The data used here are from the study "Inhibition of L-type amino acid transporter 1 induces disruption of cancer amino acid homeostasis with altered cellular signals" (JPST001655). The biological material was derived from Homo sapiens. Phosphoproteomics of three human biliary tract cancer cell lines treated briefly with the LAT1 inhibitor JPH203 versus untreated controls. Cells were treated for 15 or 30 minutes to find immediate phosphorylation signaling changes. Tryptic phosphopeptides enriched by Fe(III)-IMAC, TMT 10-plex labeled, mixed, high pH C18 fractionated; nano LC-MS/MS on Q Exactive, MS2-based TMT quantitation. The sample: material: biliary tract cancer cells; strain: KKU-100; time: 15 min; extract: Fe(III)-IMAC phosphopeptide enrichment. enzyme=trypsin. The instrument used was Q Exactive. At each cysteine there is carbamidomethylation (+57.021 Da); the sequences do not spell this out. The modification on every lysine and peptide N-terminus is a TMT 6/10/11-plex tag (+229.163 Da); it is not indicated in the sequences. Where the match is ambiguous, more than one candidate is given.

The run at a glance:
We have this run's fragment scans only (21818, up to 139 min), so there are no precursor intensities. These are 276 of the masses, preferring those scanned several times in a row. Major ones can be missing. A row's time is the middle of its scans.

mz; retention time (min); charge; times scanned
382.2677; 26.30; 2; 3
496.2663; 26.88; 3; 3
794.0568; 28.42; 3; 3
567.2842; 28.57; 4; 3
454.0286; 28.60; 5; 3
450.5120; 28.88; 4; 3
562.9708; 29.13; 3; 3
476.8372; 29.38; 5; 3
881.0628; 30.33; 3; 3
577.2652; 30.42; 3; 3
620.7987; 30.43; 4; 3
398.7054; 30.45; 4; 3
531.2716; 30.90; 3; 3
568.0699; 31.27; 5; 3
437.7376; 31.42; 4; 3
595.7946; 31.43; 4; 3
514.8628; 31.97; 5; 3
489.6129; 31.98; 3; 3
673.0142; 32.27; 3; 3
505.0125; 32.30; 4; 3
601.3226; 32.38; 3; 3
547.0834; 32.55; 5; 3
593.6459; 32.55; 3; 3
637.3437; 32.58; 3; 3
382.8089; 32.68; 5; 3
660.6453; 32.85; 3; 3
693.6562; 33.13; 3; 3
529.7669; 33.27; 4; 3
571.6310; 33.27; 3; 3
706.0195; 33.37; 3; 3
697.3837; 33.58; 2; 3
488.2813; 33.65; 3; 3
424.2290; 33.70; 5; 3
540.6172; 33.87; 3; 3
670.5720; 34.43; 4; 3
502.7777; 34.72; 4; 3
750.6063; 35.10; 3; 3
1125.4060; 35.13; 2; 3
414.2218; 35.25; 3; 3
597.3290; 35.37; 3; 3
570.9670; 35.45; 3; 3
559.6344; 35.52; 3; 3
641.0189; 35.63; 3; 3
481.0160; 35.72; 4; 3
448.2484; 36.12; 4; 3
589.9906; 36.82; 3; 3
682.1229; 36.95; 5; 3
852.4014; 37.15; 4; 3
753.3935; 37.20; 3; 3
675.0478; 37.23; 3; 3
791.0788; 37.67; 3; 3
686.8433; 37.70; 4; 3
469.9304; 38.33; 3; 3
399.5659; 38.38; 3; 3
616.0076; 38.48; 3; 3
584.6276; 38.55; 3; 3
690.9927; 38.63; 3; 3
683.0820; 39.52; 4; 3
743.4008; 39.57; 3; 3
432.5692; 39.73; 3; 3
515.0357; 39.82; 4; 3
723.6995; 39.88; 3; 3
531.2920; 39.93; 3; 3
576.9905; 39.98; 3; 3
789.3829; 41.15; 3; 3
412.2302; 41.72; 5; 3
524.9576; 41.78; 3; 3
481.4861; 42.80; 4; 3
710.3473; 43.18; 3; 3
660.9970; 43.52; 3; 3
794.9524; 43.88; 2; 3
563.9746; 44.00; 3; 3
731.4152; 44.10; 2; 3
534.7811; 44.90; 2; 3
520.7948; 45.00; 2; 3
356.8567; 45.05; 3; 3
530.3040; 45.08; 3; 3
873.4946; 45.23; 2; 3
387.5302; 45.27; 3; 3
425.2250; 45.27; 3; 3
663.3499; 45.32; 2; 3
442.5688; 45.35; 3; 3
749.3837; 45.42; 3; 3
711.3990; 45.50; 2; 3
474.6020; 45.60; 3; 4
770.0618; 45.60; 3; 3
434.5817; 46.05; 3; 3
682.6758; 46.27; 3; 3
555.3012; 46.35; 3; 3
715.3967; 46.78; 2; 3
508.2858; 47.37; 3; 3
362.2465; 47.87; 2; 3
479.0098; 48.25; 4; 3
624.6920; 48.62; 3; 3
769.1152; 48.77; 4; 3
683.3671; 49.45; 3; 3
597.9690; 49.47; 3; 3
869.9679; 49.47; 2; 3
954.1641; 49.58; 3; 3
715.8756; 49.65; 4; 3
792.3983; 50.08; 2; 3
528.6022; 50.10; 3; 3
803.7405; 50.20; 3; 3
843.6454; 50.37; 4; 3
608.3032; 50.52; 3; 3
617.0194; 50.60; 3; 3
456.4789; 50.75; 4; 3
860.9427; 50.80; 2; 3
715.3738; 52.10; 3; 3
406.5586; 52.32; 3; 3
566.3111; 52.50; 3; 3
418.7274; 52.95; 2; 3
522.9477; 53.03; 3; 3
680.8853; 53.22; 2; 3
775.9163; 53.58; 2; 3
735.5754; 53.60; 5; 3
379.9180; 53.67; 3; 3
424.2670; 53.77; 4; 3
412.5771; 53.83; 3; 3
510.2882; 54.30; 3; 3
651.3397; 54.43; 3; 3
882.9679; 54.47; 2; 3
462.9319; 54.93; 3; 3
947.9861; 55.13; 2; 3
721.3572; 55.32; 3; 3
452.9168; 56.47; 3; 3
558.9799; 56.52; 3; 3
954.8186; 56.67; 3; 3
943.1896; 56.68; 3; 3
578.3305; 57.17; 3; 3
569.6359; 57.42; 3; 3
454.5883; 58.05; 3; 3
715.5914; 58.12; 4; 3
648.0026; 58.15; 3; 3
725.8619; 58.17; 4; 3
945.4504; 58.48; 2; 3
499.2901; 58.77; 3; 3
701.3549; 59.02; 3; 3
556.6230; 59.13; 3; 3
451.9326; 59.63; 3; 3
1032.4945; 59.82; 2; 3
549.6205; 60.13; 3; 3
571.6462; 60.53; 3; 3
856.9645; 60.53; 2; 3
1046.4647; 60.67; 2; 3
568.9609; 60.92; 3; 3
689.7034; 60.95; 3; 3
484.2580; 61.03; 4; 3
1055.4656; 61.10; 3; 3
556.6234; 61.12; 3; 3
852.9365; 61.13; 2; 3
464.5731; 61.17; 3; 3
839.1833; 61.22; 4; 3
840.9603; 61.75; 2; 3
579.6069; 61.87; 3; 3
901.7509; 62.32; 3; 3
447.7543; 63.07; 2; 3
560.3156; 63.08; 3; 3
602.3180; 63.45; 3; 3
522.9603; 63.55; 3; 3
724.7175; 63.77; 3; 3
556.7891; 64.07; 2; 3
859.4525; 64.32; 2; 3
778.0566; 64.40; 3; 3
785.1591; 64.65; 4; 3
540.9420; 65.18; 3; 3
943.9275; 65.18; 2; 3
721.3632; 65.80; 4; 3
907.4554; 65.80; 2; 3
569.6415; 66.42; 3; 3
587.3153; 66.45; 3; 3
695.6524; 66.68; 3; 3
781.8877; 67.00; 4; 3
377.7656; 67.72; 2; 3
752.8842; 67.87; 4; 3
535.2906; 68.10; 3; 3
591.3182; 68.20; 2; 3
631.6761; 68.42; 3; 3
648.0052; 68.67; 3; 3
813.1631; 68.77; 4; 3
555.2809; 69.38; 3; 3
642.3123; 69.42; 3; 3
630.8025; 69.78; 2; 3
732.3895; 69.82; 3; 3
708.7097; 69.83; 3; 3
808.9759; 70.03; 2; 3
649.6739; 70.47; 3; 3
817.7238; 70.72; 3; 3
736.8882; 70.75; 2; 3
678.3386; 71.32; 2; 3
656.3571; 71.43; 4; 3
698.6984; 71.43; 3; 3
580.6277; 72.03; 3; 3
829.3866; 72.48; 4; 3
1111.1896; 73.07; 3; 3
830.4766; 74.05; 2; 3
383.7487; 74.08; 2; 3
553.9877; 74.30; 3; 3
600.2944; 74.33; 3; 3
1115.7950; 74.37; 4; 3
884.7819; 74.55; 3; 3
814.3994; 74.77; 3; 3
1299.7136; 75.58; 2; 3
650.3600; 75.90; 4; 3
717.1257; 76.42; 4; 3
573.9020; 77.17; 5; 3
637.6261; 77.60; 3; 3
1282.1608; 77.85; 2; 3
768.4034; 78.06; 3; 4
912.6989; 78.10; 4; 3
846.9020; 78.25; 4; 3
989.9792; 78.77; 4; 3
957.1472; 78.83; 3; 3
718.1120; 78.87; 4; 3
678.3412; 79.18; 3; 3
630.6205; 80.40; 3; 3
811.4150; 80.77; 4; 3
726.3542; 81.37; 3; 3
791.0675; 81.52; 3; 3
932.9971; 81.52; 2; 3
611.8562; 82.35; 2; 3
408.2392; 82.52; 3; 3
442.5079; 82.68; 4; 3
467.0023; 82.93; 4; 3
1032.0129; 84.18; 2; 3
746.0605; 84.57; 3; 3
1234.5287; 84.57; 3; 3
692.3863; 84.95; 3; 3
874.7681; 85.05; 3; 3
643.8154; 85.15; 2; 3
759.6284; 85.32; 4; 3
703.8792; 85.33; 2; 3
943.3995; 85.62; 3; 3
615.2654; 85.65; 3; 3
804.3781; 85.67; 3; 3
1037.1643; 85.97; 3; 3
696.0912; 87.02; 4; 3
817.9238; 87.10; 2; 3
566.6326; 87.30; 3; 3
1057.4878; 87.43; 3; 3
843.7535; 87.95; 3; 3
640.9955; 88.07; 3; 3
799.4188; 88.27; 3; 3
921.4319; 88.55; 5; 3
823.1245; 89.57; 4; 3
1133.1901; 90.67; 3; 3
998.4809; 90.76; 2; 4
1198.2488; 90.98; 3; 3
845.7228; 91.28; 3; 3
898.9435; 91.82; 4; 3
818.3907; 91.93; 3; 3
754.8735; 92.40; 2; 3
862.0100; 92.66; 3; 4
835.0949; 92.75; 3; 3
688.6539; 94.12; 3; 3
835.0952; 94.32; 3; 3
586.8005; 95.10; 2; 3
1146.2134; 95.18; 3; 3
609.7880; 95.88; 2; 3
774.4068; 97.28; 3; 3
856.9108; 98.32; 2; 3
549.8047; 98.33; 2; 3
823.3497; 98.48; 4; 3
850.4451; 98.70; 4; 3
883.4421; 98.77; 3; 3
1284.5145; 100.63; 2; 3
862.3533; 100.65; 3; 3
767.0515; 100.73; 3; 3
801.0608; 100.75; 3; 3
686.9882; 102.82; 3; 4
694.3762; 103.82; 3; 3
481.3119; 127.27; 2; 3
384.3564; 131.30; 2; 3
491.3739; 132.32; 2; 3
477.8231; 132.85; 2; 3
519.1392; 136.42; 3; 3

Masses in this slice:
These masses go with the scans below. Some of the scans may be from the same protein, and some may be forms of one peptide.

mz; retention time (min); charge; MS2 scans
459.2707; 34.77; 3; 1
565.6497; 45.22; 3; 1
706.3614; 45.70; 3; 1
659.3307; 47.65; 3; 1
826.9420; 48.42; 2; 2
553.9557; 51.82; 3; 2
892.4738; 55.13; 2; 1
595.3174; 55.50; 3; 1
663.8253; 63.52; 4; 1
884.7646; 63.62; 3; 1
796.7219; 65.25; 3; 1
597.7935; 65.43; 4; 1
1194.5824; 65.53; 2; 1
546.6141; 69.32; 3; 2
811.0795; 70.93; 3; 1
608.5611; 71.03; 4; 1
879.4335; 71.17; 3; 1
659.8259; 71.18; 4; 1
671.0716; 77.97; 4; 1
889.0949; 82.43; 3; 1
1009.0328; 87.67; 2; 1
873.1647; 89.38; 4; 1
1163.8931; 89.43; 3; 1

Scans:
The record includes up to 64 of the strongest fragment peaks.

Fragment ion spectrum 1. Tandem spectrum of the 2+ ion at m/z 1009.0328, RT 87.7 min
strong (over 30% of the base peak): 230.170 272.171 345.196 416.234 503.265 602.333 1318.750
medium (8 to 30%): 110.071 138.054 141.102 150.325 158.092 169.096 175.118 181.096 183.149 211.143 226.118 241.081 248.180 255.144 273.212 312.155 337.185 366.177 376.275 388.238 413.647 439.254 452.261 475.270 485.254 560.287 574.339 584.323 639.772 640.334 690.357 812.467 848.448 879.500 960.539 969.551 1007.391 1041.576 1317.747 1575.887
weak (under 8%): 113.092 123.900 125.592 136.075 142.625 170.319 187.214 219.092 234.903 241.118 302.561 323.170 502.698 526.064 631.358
First choice: DASVPLIDVTNLPT(ph)PR
Confidence: 98%
Other possibilities: none
Source protein: Exocyst complex component 4 (EXOC4, Q96A65)
Labelled peaks: {"y1-NH3": 158.092, "y1": 175.118, "int. PL-CO": 183.149, "int. PL": 211.143, "intact tag": 230.170, "y2-NH3": 255.144, "y2": 272.171, "b1": 345.196, "a2": 388.238, "b2": 416.234, "int. PLID": 439.254, "y4-H3PO4": 452.261, "a3": 475.270, "b3-H2O": 485.254, "b3": 503.265, "a4": 574.339, "b4-H2O": 584.323, "b4": 602.333, "b6": 812.467, "y8-H3PO4": 879.500, "y12-H3PO4": 1317.747, "y12-H3PO4 iso1": 1318.750}

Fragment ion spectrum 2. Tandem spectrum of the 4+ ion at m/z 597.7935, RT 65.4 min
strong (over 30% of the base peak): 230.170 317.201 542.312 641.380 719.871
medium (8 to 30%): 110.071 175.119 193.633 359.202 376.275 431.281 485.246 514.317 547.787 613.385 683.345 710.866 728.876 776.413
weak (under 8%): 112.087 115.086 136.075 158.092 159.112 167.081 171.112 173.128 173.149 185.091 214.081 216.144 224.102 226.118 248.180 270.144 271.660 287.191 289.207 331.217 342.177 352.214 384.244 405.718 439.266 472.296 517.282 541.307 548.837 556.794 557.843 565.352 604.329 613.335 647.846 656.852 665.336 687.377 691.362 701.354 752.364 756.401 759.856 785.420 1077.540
First choice: SPQVLGS(ph)SLSVRS(ph)PTGSPSR
Confidence: 50%
Other possibilities: SPQVLGS(ph)SLSVRSPTGS(ph)PSR, probability 15%; SPQVLGSS(ph)LSVRS(ph)PTGSPSR, probability 10%; SPQVLGS(ph)SLS(ph)VRSPTGSPSR, probability 10%; none of these, probability 15%
Source protein: B-cell CLL/lymphoma 9-like protein (BCL9L, Q86UU0)
Labelled peaks (first sequence): {"imm(R-NH3)": 112.087, "y1-NH3": 158.092, "int. SP-H2O": 167.081, "int. LG": 171.112, "y1": 175.119, "int. SP": 185.091, "int. PQ": 226.118, "intact tag": 230.170, "a1": 289.207, "b1": 317.201, "y3-NH3": 342.177, "y3": 359.202, "y5-H2O": 485.246, "a3": 514.317, "b3": 542.312, "y11-H3PO4^2": 556.794, "y12-H3PO4^2": 613.335, "a4": 613.385, "b4": 641.380, "y13-H3PO4^2": 656.852, "y7-H2O": 683.345, "y7": 701.354}

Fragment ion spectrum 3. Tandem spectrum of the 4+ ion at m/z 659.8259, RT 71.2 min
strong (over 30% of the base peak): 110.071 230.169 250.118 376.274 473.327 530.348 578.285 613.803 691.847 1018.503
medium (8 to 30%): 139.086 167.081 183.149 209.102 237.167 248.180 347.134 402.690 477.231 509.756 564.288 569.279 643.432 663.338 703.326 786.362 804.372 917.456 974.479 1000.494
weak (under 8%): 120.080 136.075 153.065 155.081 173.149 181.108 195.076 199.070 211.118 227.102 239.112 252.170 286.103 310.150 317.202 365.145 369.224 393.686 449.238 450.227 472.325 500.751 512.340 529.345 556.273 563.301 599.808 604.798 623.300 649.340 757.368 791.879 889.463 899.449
First choice: SCPETLTHAVGMSES(ph)PIGPK
Confidence: 60%
Other possibilities: SCPETLTHAVGMS(ph)ESPIGPK, probability 40%
Source protein: Tensin-3 (TNS3, Q68CZ2)
Labelled peaks (first sequence): {"imm(H)": 110.071, "int. GP": 155.081, "int. HA-CO": 181.108, "int. HA": 209.102, "int. TH-CO": 211.118, "int. PE": 227.102, "intact tag": 230.169, "y2^2": 237.167, "int. TH": 239.112, "int. THA": 310.150, "b1": 317.202, "y1": 376.274, "a2": 449.238, "y2": 473.327, "b2": 477.231, "y7-H2O^2": 509.756, "y3-H2O": 512.340, "y3": 530.348, "b3-H2O": 556.273, "b8-H2O^2": 569.279, "b8^2": 578.285, "b9-H2O^2": 604.798, "b9^2": 613.803, "y4": 643.432, "b10^2": 663.338, "b11^2": 691.847, "b4": 703.326, "b12^2": 757.368, "b5-H2O": 786.362, "b13-H2O^2": 791.879, "b5": 804.372, "y6-H2O": 889.463, "b6-H2O": 899.449, "b6": 917.456, "b7-H2O": 1000.494, "b7": 1018.503}

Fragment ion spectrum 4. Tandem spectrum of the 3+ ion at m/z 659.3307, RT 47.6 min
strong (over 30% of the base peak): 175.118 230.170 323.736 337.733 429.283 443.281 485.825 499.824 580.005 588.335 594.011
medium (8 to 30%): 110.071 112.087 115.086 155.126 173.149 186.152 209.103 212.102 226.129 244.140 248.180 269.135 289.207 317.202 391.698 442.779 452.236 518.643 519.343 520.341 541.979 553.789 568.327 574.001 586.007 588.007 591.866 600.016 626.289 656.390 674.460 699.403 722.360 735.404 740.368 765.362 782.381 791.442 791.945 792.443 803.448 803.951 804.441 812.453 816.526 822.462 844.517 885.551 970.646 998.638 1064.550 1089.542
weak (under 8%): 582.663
First choice: SKPNLPSES(ph)RS(ph)R
Confidence: 80%
Other possibilities: SKPNLPS(ph)ESRS(ph)R, probability 10%
Source protein: Serine/arginine-rich splicing factor 4 (SRSF4, Q08170)
Labelled peaks (first sequence): {"imm(R-NH3)": 112.087, "y1": 175.118, "intact tag": 230.170, "y2-H3PO4": 244.140, "a1": 289.207, "b1": 317.202, "b2^2": 337.733, "b4^2": 443.281, "b5^2": 499.824, "b7^2": 591.866, "b8^2": 656.390, "b2": 674.460, "b4": 885.551, "a5": 970.646, "b5": 998.638}

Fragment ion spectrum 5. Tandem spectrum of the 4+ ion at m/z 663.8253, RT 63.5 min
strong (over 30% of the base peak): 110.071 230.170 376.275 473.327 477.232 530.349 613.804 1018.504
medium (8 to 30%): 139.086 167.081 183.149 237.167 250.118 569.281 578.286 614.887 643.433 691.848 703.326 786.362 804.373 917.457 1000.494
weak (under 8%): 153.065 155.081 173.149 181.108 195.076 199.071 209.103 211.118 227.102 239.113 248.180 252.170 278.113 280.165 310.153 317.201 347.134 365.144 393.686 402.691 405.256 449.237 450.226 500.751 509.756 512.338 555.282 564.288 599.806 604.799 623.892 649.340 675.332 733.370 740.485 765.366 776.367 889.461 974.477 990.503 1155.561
First choice: SCPETLTHAVGM(ox)SES(ph)PIGPK
Confidence: 98%
Other possibilities: none
Source protein: Tensin-3 (TNS3, Q68CZ2)
Labelled peaks: {"imm(H)": 110.071, "int. GP": 155.081, "int. HA-CO": 181.108, "int. HA": 209.103, "int. TH-CO": 211.118, "int. PE": 227.102, "intact tag": 230.170, "y2^2": 237.167, "int. TH": 239.113, "int. THA": 310.153, "b1": 317.201, "y1": 376.275, "y6-H3PO4^2": 405.256, "a2": 449.237, "y2": 473.327, "b2": 477.232, "y7-H2O^2": 509.756, "y3-H2O": 512.338, "y3": 530.349, "b8-H2O^2": 569.281, "b8^2": 578.286, "b9-H2O^2": 604.799, "b9^2": 613.804, "y4": 643.433, "a4": 675.332, "b11^2": 691.848, "b4": 703.326, "y5": 740.485, "b12^2": 765.366, "b5-H2O": 786.362, "b5": 804.373, "a6": 889.461, "b6": 917.457, "a7": 990.503, "b7-H2O": 1000.494, "b7": 1018.504, "b8": 1155.561}

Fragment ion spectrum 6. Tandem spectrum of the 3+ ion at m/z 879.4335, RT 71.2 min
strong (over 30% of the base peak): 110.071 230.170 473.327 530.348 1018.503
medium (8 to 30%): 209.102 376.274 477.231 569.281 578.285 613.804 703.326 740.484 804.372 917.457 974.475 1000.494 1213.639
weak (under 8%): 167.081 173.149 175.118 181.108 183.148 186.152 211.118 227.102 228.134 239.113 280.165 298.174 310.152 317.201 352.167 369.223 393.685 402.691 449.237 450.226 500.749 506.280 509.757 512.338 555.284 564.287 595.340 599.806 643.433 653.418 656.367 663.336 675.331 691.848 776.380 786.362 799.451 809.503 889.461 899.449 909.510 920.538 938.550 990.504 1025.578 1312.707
Compared with scan 5, the neutral mass is about 15.99 Da lighter. Shared peaks include that scan's b8^2, b9^2, b11^2, y1, y2, y3, y4 and y5.
First choice: SCPETLTHAVGMSES(ph)PIGPK
Confidence: 95%
Other possibilities: none
Source protein: Tensin-3 (TNS3, Q68CZ2)
Labelled peaks: {"imm(H)": 110.071, "int. HA-CO": 181.108, "int. HA": 209.102, "int. TH-CO": 211.118, "int. PE": 227.102, "int. AVG": 228.134, "intact tag": 230.170, "int. TH": 239.113, "int. THA": 310.152, "b1": 317.201, "y1": 376.274, "a2": 449.237, "y2": 473.327, "b2": 477.231, "y7-H2O^2": 509.757, "y3-H2O": 512.338, "y3": 530.348, "b8-H2O^2": 569.281, "b8^2": 578.285, "b9^2": 613.804, "y4": 643.433, "b10^2": 663.336, "a4": 675.331, "b11^2": 691.848, "b4": 703.326, "y5": 740.484, "a5": 776.380, "b5-H2O": 786.362, "b5": 804.372, "y6-H3PO4": 809.503, "a6": 889.461, "b6-H2O": 899.449, "b6": 917.457, "y7-H3PO4": 938.550, "a7": 990.504, "b7-H2O": 1000.494, "b7": 1018.503, "y8-H3PO4": 1025.578, "y10-H3PO4": 1213.639, "y11-H3PO4": 1312.707}

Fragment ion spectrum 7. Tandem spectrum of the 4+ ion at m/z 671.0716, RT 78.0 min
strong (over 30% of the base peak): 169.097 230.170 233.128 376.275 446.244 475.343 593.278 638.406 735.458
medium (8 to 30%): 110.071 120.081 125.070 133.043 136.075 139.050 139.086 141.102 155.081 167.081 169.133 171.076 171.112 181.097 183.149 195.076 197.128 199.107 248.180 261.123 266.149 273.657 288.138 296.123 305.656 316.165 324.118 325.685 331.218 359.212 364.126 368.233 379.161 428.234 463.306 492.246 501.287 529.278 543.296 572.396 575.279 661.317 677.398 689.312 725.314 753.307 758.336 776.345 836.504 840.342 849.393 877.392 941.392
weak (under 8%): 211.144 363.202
First choice: ESM(ox)CSTPAFPVS(ph)PETPYVK
Confidence: 70%
Other possibilities: ESM(ox)CST(ph)PAFPVSPETPYVK, probability 25%
Source protein: Tensin-3 (TNS3, Q68CZ2)
Labelled peaks (first sequence): {"imm(F)": 120.081, "imm(C(cam))": 133.043, "imm(Y)": 136.075, "int. PA-CO": 141.102, "int. PA": 169.097, "int. PV-CO": 169.133, "int. TP-CO": 171.112, "int. TP-H2O": 181.097, "int. PV": 197.128, "int. TP": 199.107, "intact tag": 230.170, "int. PY-CO": 233.128, "int. PY": 261.123, "int. PAF": 316.165, "a1": 331.218, "b1": 359.212, "int. PVS(ph)": 364.126, "y4^2": 368.233, "y1": 376.275, "b2-H2O": 428.234, "b2": 446.244, "y2": 475.343, "b3-CH4SO": 529.278, "b3": 593.278, "y3": 638.406, "b4-CH4SO": 689.312, "a4": 725.314, "y4": 735.458, "b4": 753.307, "b5-CH4SO": 776.345, "y5": 836.504, "b5": 840.342, "b6-CH4SO": 877.392, "b6": 941.392}

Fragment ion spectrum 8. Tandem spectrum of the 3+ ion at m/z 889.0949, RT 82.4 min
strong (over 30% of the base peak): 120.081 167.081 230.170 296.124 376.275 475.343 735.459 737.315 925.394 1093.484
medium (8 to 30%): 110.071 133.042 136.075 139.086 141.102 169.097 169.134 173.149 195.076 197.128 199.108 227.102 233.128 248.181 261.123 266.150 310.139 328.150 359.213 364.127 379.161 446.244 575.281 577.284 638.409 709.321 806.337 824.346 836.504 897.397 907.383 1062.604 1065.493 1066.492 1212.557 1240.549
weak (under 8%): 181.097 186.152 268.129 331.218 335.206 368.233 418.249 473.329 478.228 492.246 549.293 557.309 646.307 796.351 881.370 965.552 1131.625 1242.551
First choice: ESMCSTPAFPVS(ph)PETPYVK
Confidence: 99%
Other possibilities: none
Source protein: Tensin-3 (TNS3, Q68CZ2)
Labelled peaks: {"imm(F)": 120.081, "imm(C(cam))": 133.042, "imm(Y)": 136.075, "int. PA-CO": 141.102, "int. PA": 169.097, "int. PV-CO": 169.134, "int. TP-H2O": 181.097, "int. PV": 197.128, "int. TP": 199.108, "int. PE": 227.102, "intact tag": 230.170, "int. PY-CO": 233.128, "int. PY": 261.123, "int. PET-H2O": 310.139, "int. PET": 328.150, "a1": 331.218, "b1": 359.213, "int. PVS(ph)": 364.127, "y4^2": 368.233, "y1": 376.275, "a2": 418.249, "b2": 446.244, "y2": 475.343, "a3": 549.293, "b3": 577.284, "y3": 638.409, "a4": 709.321, "y4": 735.459, "b4": 737.315, "a5": 796.351, "b5-H2O": 806.337, "b5": 824.346, "y5": 836.504, "a6": 897.397, "b6-H2O": 907.383, "b6": 925.394, "y6": 965.552, "y7": 1062.604, "a8": 1065.493, "b8": 1093.484, "y8-H3PO4": 1131.625, "a9": 1212.557, "b9": 1240.549}

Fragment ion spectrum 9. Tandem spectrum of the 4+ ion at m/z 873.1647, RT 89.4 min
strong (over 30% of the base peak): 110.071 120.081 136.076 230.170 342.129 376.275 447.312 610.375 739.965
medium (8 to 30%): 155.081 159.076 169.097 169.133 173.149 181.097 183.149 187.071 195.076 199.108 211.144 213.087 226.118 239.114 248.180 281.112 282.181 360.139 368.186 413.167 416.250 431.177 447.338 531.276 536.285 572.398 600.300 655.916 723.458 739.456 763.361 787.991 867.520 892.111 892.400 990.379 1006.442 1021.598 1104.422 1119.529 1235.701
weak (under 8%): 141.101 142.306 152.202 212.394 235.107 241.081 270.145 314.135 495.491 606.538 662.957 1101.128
First choice: WDS(ph)YENLSADGEVLHTQGPVDGSLYAK
Confidence: 90%
Other possibilities: none
Source protein: Tensin-3 (TNS3, Q68CZ2)
Labelled peaks: {"imm(H)": 110.071, "imm(Y)": 136.076, "int. GP": 155.081, "int. SA": 159.076, "int. AD": 187.071, "intact tag": 230.170, "int. YA": 235.107, "int. HT": 239.114, "y1": 376.275, "b1": 416.250, "y2": 447.312, "b2": 531.276, "b3-H3PO4": 600.300, "y3": 610.375, "y4": 723.458, "b4-H3PO4": 763.361, "y6": 867.520, "b5-H3PO4": 892.400, "b5": 990.379, "b6-H3PO4": 1006.442, "b6": 1104.422, "b7-H3PO4": 1119.529}

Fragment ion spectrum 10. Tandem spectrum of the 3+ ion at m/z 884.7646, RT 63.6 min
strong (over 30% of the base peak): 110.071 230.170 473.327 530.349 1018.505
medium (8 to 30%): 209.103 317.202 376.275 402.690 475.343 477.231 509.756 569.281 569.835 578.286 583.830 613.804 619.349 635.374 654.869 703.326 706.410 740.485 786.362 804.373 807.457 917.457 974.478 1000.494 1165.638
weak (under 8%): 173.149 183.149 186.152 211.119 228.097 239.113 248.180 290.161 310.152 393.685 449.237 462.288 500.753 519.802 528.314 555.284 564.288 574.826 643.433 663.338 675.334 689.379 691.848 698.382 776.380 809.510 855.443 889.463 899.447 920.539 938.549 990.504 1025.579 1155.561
The same neutral mass as scan 5, in a different charge state and at about the same time. The peaks in common include that scan's b8^2, b9^2, b11^2, y1, y2, y3, y4 and y5.
First choice: SCPETLTHAVGM(ox)SES(ph)PIGPK
Confidence: 98%
Other possibilities: none
Source protein: Tensin-3 (TNS3, Q68CZ2)
Labelled peaks: {"imm(H)": 110.071, "int. HA": 209.103, "int. TH-CO": 211.119, "intact tag": 230.170, "int. TH": 239.113, "int. THA": 310.152, "b1": 317.202, "y1": 376.275, "a2": 449.237, "y2": 473.327, "b2": 477.231, "y7-H2O^2": 509.756, "y3": 530.349, "b8-H2O^2": 569.281, "b8^2": 578.286, "b9^2": 613.804, "y4": 643.433, "b10^2": 663.338, "a4": 675.334, "b11^2": 691.848, "b4": 703.326, "y5": 740.485, "a5": 776.380, "b5-H2O": 786.362, "b5": 804.373, "y6-H3PO4": 809.510, "y6-H2O": 889.463, "b6-H2O": 899.447, "b6": 917.457, "y7-H3PO4": 938.549, "a7": 990.504, "b7-H2O": 1000.494, "b7": 1018.505, "y8-H3PO4": 1025.579, "b8": 1155.561}

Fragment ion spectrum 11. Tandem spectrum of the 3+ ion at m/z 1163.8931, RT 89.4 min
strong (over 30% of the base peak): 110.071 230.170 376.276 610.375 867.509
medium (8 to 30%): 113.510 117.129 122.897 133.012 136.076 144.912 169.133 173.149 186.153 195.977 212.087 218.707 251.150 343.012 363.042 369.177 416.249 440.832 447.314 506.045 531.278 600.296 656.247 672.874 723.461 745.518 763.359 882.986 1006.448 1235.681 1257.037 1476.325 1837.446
The same neutral mass as scan 9, in a different charge state and at about the same time. Shared peaks include that scan's b1, b2, y1, y2, y3, y4 and y6.
First choice: WDS(ph)YENLSADGEVLHTQGPVDGSLYAK
Confidence: 90%
Other possibilities: none
Source protein: Tensin-3 (TNS3, Q68CZ2)
Labelled peaks: {"imm(H)": 110.071, "imm(Y)": 136.076, "intact tag": 230.170, "int. LH": 251.150, "int. GPVD": 369.177, "y1": 376.276, "b1": 416.249, "y2": 447.314, "b2": 531.278, "b3-H3PO4": 600.296, "y3": 610.375, "y4": 723.461, "b4-H3PO4": 763.359, "y6": 867.509, "b6-H3PO4": 1006.448, "y10": 1235.681}

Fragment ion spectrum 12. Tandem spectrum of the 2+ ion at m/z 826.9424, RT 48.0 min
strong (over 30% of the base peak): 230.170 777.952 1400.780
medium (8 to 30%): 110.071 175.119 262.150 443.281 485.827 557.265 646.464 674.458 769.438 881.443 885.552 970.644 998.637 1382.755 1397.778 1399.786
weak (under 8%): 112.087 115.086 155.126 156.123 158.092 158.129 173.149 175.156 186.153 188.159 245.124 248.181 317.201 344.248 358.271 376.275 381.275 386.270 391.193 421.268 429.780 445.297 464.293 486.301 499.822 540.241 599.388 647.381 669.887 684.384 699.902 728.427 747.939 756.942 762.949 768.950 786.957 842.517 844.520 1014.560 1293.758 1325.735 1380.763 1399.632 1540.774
First choice: SKPNLPS(ph)ESR
Confidence: 99%
Other possibilities: none
Source protein: Serine/arginine-rich splicing factor 4 (SRSF4, Q08170)
Labelled peaks: {"imm(R-NH3)": 112.087, "y1-NH3": 158.092, "y1": 175.119, "intact tag": 230.170, "y2-NH3": 245.124, "y2": 262.150, "b1": 317.201, "y3": 391.193, "b5^2": 499.822, "y5-H3PO4": 557.265, "a2": 646.464, "b8-H3PO4^2": 647.381, "b2": 674.458, "precursor-H3PO4^2": 777.952, "y8-H3PO4": 881.443, "b4": 885.552, "a5": 970.644, "b5": 998.637, "b8-H3PO4": 1293.758}

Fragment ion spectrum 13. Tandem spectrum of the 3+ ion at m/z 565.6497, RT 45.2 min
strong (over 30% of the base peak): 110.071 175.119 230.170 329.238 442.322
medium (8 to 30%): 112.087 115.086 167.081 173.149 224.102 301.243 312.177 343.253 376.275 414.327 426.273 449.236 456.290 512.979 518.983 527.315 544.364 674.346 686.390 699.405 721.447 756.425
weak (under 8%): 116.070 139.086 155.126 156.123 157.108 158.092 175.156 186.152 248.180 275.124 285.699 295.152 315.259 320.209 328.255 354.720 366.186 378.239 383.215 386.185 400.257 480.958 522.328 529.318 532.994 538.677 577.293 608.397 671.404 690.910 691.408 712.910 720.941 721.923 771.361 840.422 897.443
First choice: LVEDKPGS(ph)RR
Confidence: 99%
Other possibilities: none
Source protein: Serine/arginine-rich splicing factor 4 (SRSF4, Q08170)
Labelled peaks: {"imm(R-NH3)": 112.087, "y1-H2O": 157.108, "y1-NH3": 158.092, "y1": 175.119, "intact tag": 230.170, "a1": 315.259, "b1": 343.253, "a2": 414.327, "b2": 442.322, "y6-H3PO4^2": 456.290, "b5^2": 522.328, "precursor-H3PO4^3": 532.994, "b8-NH3^2": 674.346, "b4": 686.390}

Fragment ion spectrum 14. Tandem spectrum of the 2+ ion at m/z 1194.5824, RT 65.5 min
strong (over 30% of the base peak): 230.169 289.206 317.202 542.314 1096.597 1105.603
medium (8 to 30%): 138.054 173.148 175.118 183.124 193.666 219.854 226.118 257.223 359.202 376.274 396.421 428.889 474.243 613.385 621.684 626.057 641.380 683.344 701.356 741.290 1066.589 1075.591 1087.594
First choice: SPQVLGS(ph)SLSVRS(ph)PTGSPSR
Confidence: 20%
Other possibilities: SPQVLGSS(ph)LSVRS(ph)PTGSPSR, probability 20%; SPQVLGSSLS(ph)VRS(ph)PTGSPSR, probability 20%; SPQVLGSSLSVRS(ph)PTGS(ph)PSR, probability 15%; none of these, probability 25%
Source protein: B-cell CLL/lymphoma 9-like protein (BCL9L, Q86UU0), if the peptide is right
Labelled peaks (first sequence): {"y1": 175.118, "intact tag": 230.169, "a1": 289.206, "b1": 317.202, "y3": 359.202, "b3": 542.314, "a4": 613.385, "b4": 641.380, "y7-H2O": 683.344, "y7": 701.356}

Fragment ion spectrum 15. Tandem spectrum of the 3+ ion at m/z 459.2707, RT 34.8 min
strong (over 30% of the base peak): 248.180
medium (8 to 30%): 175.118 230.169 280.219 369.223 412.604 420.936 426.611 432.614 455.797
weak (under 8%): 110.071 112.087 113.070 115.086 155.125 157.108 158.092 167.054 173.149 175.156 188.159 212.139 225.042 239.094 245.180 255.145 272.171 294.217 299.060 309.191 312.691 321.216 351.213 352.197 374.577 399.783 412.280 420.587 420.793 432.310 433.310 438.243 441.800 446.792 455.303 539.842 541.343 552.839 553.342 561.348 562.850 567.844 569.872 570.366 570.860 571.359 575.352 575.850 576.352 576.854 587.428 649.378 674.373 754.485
First choice: KPRS(ph)PPR
Confidence: 99%
Other possibilities: none
Source protein: Isoform 2 of Retrotransposon-derived protein PEG10 (PEG10, Q86TG7-2) (or a close relative)
Labelled peaks: {"imm(R-NH3)": 112.087, "y1-H2O": 157.108, "y1-NH3": 158.092, "y1": 175.118, "intact tag": 230.169, "y2-NH3": 255.145, "y2": 272.171, "b1^2": 294.217, "y3-H2O": 351.213, "y3-NH3": 352.197, "y3": 369.223, "b3-NH3^2": 412.280, "b3^2": 420.793, "precursor-H3PO4^3": 426.611, "y4-H3PO4": 438.243, "b4-H3PO4^2": 455.303, "b1": 587.428}

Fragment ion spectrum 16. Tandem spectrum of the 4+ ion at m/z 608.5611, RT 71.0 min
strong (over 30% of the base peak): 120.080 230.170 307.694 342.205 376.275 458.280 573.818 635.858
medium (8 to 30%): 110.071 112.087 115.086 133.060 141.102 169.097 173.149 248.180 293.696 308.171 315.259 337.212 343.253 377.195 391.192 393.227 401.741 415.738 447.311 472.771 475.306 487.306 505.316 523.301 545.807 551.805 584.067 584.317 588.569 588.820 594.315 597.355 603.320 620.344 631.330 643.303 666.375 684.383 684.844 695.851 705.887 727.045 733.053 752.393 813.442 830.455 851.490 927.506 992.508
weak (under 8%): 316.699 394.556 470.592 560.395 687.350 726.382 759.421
First choice: LDRS(ph)FLEDTTPARDEK
Confidence: 99%
Other possibilities: none
Source protein: Rab-like protein 6 (RABL6, Q3YEC7)
Labelled peaks: {"imm(R-NH3)": 112.087, "imm(F)": 120.080, "int. PA-CO": 141.102, "int. PA": 169.097, "intact tag": 230.170, "b3^2": 307.694, "a1": 315.259, "b4-H3PO4^2": 342.205, "b1": 343.253, "y1": 376.275, "b4^2": 391.192, "b5-H3PO4^2": 415.738, "b2": 458.280, "y6^2": 472.771, "y2-H2O": 487.306, "y2": 505.316, "y8^2": 573.818, "precursor-H3PO4^4": 584.067, "precursor-H3PO4^4 iso1": 584.317, "b8-H3PO4^2": 594.315, "b3-NH3": 597.355, "y3-NH3": 603.320, "y3": 620.344, "y9^2": 631.330, "b8^2": 643.303, "y10^2": 695.851, "y11^2": 752.393, "y4-NH3": 759.421, "y5-NH3": 830.455, "y6-NH3": 927.506}

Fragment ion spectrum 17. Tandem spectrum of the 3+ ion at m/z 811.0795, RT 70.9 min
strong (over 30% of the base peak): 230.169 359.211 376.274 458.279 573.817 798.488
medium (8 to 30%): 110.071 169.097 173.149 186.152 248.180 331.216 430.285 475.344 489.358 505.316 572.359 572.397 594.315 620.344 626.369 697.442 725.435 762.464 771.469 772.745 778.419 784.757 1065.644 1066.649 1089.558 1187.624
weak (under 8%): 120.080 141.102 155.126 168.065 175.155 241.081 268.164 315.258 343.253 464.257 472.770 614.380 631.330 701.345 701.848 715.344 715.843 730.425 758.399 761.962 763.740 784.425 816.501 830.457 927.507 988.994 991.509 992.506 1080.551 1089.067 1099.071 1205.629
The same neutral mass as scan 16, at another charge and at about the same time. Shared peaks include scan 16's b1, b2, y1, y2, y3, y6^2, y8^2 and y9^2.
First choice: LDRS(ph)FLEDTTPARDEK
Confidence: 99%
Other possibilities: none
Source protein: Rab-like protein 6 (RABL6, Q3YEC7)
Labelled peaks: {"imm(F)": 120.080, "intact tag": 230.169, "a1": 315.258, "b1": 343.253, "y1": 376.274, "a2": 430.285, "b2": 458.279, "y6-NH3^2": 464.257, "y6^2": 472.770, "y2": 505.316, "y8^2": 573.817, "b8-H3PO4^2": 594.315, "b3": 614.380, "y3": 620.344, "y9^2": 631.330, "precursor-H3PO4^3": 778.419, "y6-NH3": 927.507, "b8-H3PO4": 1187.624}

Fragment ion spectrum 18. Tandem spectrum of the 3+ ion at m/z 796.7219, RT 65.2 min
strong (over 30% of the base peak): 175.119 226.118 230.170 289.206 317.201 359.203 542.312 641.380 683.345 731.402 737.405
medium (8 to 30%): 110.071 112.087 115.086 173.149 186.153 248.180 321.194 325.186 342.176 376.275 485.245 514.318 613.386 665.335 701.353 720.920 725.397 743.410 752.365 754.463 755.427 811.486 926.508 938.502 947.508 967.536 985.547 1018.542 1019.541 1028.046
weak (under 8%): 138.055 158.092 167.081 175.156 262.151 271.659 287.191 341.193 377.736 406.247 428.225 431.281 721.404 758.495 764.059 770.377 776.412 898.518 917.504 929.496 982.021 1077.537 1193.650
First choice: SPQVLGSSLSVRS(ph)PTGS(ph)PSR
Confidence: 85%
Other possibilities: SPQVLGSSLS(ph)VRSPTGS(ph)PSR, probability 10%
Source protein: B-cell CLL/lymphoma 9-like protein (BCL9L, Q86UU0)
Labelled peaks (first sequence): {"imm(R-NH3)": 112.087, "y1-NH3": 158.092, "y1": 175.119, "int. PQ": 226.118, "intact tag": 230.170, "y2": 262.151, "a1": 289.206, "b1": 317.201, "int. PQV": 325.186, "y3-H2O": 341.193, "y3-NH3": 342.176, "y3": 359.203, "y4-H3PO4": 428.225, "y5-H3PO4": 485.245, "a3": 514.318, "b3": 542.312, "a4": 613.386, "b4": 641.380, "y7-H3PO4": 683.345, "b12^2": 720.920, "b5": 754.463, "b13-H3PO4^2": 755.427, "precursor-H3PO4^3": 764.059, "b6": 811.486, "b7": 898.518, "b8-H2O": 967.536, "b8": 985.547}

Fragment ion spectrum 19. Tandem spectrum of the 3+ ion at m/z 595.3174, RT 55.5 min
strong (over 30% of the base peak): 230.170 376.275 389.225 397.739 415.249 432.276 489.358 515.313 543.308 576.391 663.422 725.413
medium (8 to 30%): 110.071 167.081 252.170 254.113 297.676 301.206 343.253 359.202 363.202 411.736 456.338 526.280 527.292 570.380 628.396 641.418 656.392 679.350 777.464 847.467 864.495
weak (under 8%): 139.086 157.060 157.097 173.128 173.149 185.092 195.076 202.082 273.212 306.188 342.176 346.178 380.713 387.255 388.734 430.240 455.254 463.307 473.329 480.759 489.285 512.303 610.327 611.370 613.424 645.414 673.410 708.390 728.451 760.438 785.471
First choice: ANQIS(ph)PSNSSLK
Confidence: 99%
Other possibilities: none
Source protein: B-cell CLL/lymphoma 9-like protein (BCL9L, Q86UU0)
Labelled peaks: {"int. PS-CO": 157.097, "int. PS-H2O": 167.081, "int. PS": 185.092, "int. SN": 202.082, "intact tag": 230.170, "a1": 273.212, "b1": 301.206, "y1": 376.275, "a2": 387.255, "b2": 415.249, "y2": 489.358, "a3": 515.313, "b3-NH3": 526.280, "b3": 543.308, "y3": 576.391, "a4": 628.396, "y4-H2O": 645.414, "b4": 656.392, "y4": 663.422, "b5-H3PO4": 725.413, "y5-NH3": 760.438, "y5": 777.464, "y6-NH3": 847.467, "y6": 864.495}

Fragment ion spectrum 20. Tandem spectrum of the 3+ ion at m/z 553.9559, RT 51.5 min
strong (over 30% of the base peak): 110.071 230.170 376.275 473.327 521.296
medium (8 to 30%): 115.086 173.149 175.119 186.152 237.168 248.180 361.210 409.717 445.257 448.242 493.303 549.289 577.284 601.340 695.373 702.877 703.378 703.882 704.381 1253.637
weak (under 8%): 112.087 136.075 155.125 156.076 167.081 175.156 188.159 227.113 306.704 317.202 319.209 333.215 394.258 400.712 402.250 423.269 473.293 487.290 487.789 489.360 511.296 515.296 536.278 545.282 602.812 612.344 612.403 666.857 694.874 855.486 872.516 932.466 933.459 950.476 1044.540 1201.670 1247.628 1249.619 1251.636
First choice: MSELS(ph)SSRPK
Confidence: 90%
Other possibilities: MSELSS(ph)SRPK, probability 5%
Source protein: Helicase-like transcription factor (HLTF, Q14527)
Labelled peaks (first sequence): {"imm(R-NH3)": 112.087, "intact tag": 230.170, "y2^2": 237.168, "y3-NH3^2": 306.704, "a1": 333.215, "b1": 361.210, "y1": 376.275, "y5^2": 402.250, "b2": 448.242, "y2": 473.327, "y7-H3PO4^2": 493.303, "precursor-H3PO4^3": 521.296, "b8-H3PO4^2": 545.282, "a3": 549.289, "b3": 577.284, "y9-H3PO4^2": 601.340, "y3-NH3": 612.403, "y6-H3PO4": 872.516, "b7-H3PO4": 933.459, "y9-H3PO4": 1201.670}

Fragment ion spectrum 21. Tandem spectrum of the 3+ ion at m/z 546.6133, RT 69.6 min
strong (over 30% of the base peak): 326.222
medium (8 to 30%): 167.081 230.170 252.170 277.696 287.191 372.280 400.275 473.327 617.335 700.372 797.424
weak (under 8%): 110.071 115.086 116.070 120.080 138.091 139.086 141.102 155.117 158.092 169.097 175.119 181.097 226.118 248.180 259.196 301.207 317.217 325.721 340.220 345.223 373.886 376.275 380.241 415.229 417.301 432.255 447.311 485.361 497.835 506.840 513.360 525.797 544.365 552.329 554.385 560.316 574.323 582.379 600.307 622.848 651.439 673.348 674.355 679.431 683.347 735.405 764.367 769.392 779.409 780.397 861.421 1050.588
First choice: GLLS(ph)PPM(ox)GQSGLR
Confidence: 99%
Other possibilities: none
Source protein: B-cell CLL/lymphoma 9-like protein (BCL9L, Q86UU0)
Labelled peaks: {"y1-NH3": 158.092, "y1": 175.119, "intact tag": 230.170, "a1": 259.196, "b1": 287.191, "y3": 345.223, "a2": 372.280, "b2": 400.275, "y4-NH3": 415.229, "y4": 432.255, "a3": 485.361, "b3": 513.360, "y5": 560.316, "b4-H3PO4": 582.379, "y6-NH3": 600.307, "y6": 617.335, "b5-H3PO4": 679.431, "y7-CH4SO": 700.372, "y7": 764.367, "y8-CH4SO": 797.424, "y8": 861.421}

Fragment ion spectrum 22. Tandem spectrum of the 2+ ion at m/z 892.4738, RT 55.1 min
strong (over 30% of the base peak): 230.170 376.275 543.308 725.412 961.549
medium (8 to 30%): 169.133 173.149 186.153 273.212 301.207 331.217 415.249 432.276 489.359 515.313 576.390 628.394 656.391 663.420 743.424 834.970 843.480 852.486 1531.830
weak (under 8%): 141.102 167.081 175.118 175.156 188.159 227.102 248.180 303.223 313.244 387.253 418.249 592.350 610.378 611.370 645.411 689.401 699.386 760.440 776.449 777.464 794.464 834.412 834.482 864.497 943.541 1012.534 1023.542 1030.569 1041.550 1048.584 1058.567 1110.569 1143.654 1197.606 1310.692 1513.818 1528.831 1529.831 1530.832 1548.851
Same neutral mass as scan 19, in a different charge state and at about the same time. Recurring here: scan 19's b3, b4, y1, y2, y3, y4, y5 and y6.
First choice: ANQIS(ph)PSNSSLK
Confidence: 98%
Other possibilities: none
Source protein: B-cell CLL/lymphoma 9-like protein (BCL9L, Q86UU0)
Labelled peaks: {"intact tag": 230.170, "a1": 273.212, "b1": 301.207, "y1": 376.275, "a2": 387.253, "b2": 415.249, "y2": 489.359, "a3": 515.313, "b3": 543.308, "y3": 576.390, "a4": 628.394, "y4-H2O": 645.411, "b4": 656.391, "y4": 663.420, "b5-H3PO4": 725.412, "y5-NH3": 760.440, "y5": 777.464, "precursor-H3PO4^2": 843.480, "y6": 864.497, "y7-H2O": 943.541, "y7": 961.549, "b8-H3PO4": 1023.542, "y8-H3PO4": 1030.569, "b9-H3PO4": 1110.569, "y9-H3PO4": 1143.654, "b10-H3PO4": 1197.606, "b11-H3PO4": 1310.692}

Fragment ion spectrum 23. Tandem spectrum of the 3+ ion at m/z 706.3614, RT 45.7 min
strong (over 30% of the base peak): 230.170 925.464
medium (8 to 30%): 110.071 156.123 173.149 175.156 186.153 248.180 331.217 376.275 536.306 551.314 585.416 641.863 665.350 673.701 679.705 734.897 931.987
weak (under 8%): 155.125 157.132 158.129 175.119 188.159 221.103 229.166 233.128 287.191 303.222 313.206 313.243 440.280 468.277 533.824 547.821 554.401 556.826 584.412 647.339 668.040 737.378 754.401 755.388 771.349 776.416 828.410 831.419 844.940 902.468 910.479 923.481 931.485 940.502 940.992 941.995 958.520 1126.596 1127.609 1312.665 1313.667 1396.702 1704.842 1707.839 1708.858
First choice: THT(ph)GEKPYECK
Confidence: 99%
Other possibilities: none
Source protein: Zinc finger protein 546 (ZNF546, Q86UE3) (or a close relative)
Labelled peaks: {"imm(H)": 110.071, "intact tag": 230.170, "a1": 303.222, "b1": 331.217, "y1": 376.275, "a2": 440.280, "b2": 468.277, "y2": 536.306, "b6-H3PO4^2": 547.821, "b3-H3PO4": 551.314, "y6^2": 641.863, "y3-H2O": 647.339, "y3": 665.350, "precursor-H3PO4^3": 673.701, "y8^2": 734.897, "b5-H3PO4": 737.378, "y9-H3PO4^2": 776.416, "y4": 828.410, "y10-H3PO4^2": 844.940, "y5": 925.464}

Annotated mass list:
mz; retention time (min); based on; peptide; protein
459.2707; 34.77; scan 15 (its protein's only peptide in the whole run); KPRS(ph)PPR; PEG10 (or a close relative) (rests on one peptide)
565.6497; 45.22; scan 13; LVEDKPGS(ph)RR; SRSF4
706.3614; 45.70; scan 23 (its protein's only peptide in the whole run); THT(ph)GEKPYECK; ZNF546 (or a close relative) (rests on one peptide)
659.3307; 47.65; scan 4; SKPNLPSES(ph)RS(ph)R (site uncertain); SRSF4
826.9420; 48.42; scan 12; SKPNLPS(ph)ESR; SRSF4
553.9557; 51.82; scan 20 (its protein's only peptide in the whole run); MSELS(ph)SSRPK (site uncertain); HLTF (rests on one peptide)
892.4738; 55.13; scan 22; ANQIS(ph)PSNSSLK; BCL9L
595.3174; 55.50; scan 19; ANQIS(ph)PSNSSLK; BCL9L
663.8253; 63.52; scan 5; SCPETLTHAVGM(ox)SES(ph)PIGPK; TNS3
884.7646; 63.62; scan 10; SCPETLTHAVGM(ox)SES(ph)PIGPK; TNS3
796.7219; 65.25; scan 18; SPQVLGSSLSVRS(ph)PTGS(ph)PSR (site uncertain); BCL9L
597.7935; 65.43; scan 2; SPQVLGS(ph)SLSVRS(ph)PTGSPSR (site uncertain); BCL9L
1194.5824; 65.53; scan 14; SPQVLGS(ph)SLSVRS(ph)PTGSPSR (only a guess); BCL9L, if the peptide is right
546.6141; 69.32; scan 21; GLLS(ph)PPM(ox)GQSGLR; BCL9L
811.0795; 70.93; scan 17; LDRS(ph)FLEDTTPARDEK; RABL6
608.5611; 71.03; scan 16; LDRS(ph)FLEDTTPARDEK; RABL6
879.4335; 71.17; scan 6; SCPETLTHAVGMSES(ph)PIGPK; TNS3
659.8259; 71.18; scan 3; SCPETLTHAVGMSES(ph)PIGPK (site uncertain); TNS3
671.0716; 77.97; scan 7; ESM(ox)CSTPAFPVS(ph)PETPYVK (site uncertain); TNS3
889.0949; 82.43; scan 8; ESMCSTPAFPVS(ph)PETPYVK; TNS3
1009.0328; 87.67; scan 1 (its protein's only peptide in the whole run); DASVPLIDVTNLPT(ph)PR; EXOC4 (rests on one peptide)
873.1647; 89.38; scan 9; WDS(ph)YENLSADGEVLHTQGPVDGSLYAK; TNS3
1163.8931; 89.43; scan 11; WDS(ph)YENLSADGEVLHTQGPVDGSLYAK; TNS3

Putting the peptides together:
- Scans 2, 18, 19, 21 and 22: 3 peptides of B-cell CLL/lymphoma 9-like protein (BCL9L, Q86UU0). These scans cover residues 84-95, 747-759 and 975-994 of its 1499 residues. Scan 14 may belong here too.
- Scans 3, 5, 6, 7, 8, 9, 10 and 11: 3 peptides of Tensin-3 (TNS3, Q68CZ2). These scans cover residues 330-356, 839-857 and 887-906 of its 1445 residues.
- Scans 4, 12 and 13: 3 peptides of Serine/arginine-rich splicing factor 4 (SRSF4, Q08170). These scans cover residues 172-181 and 450-461 of its 494 residues.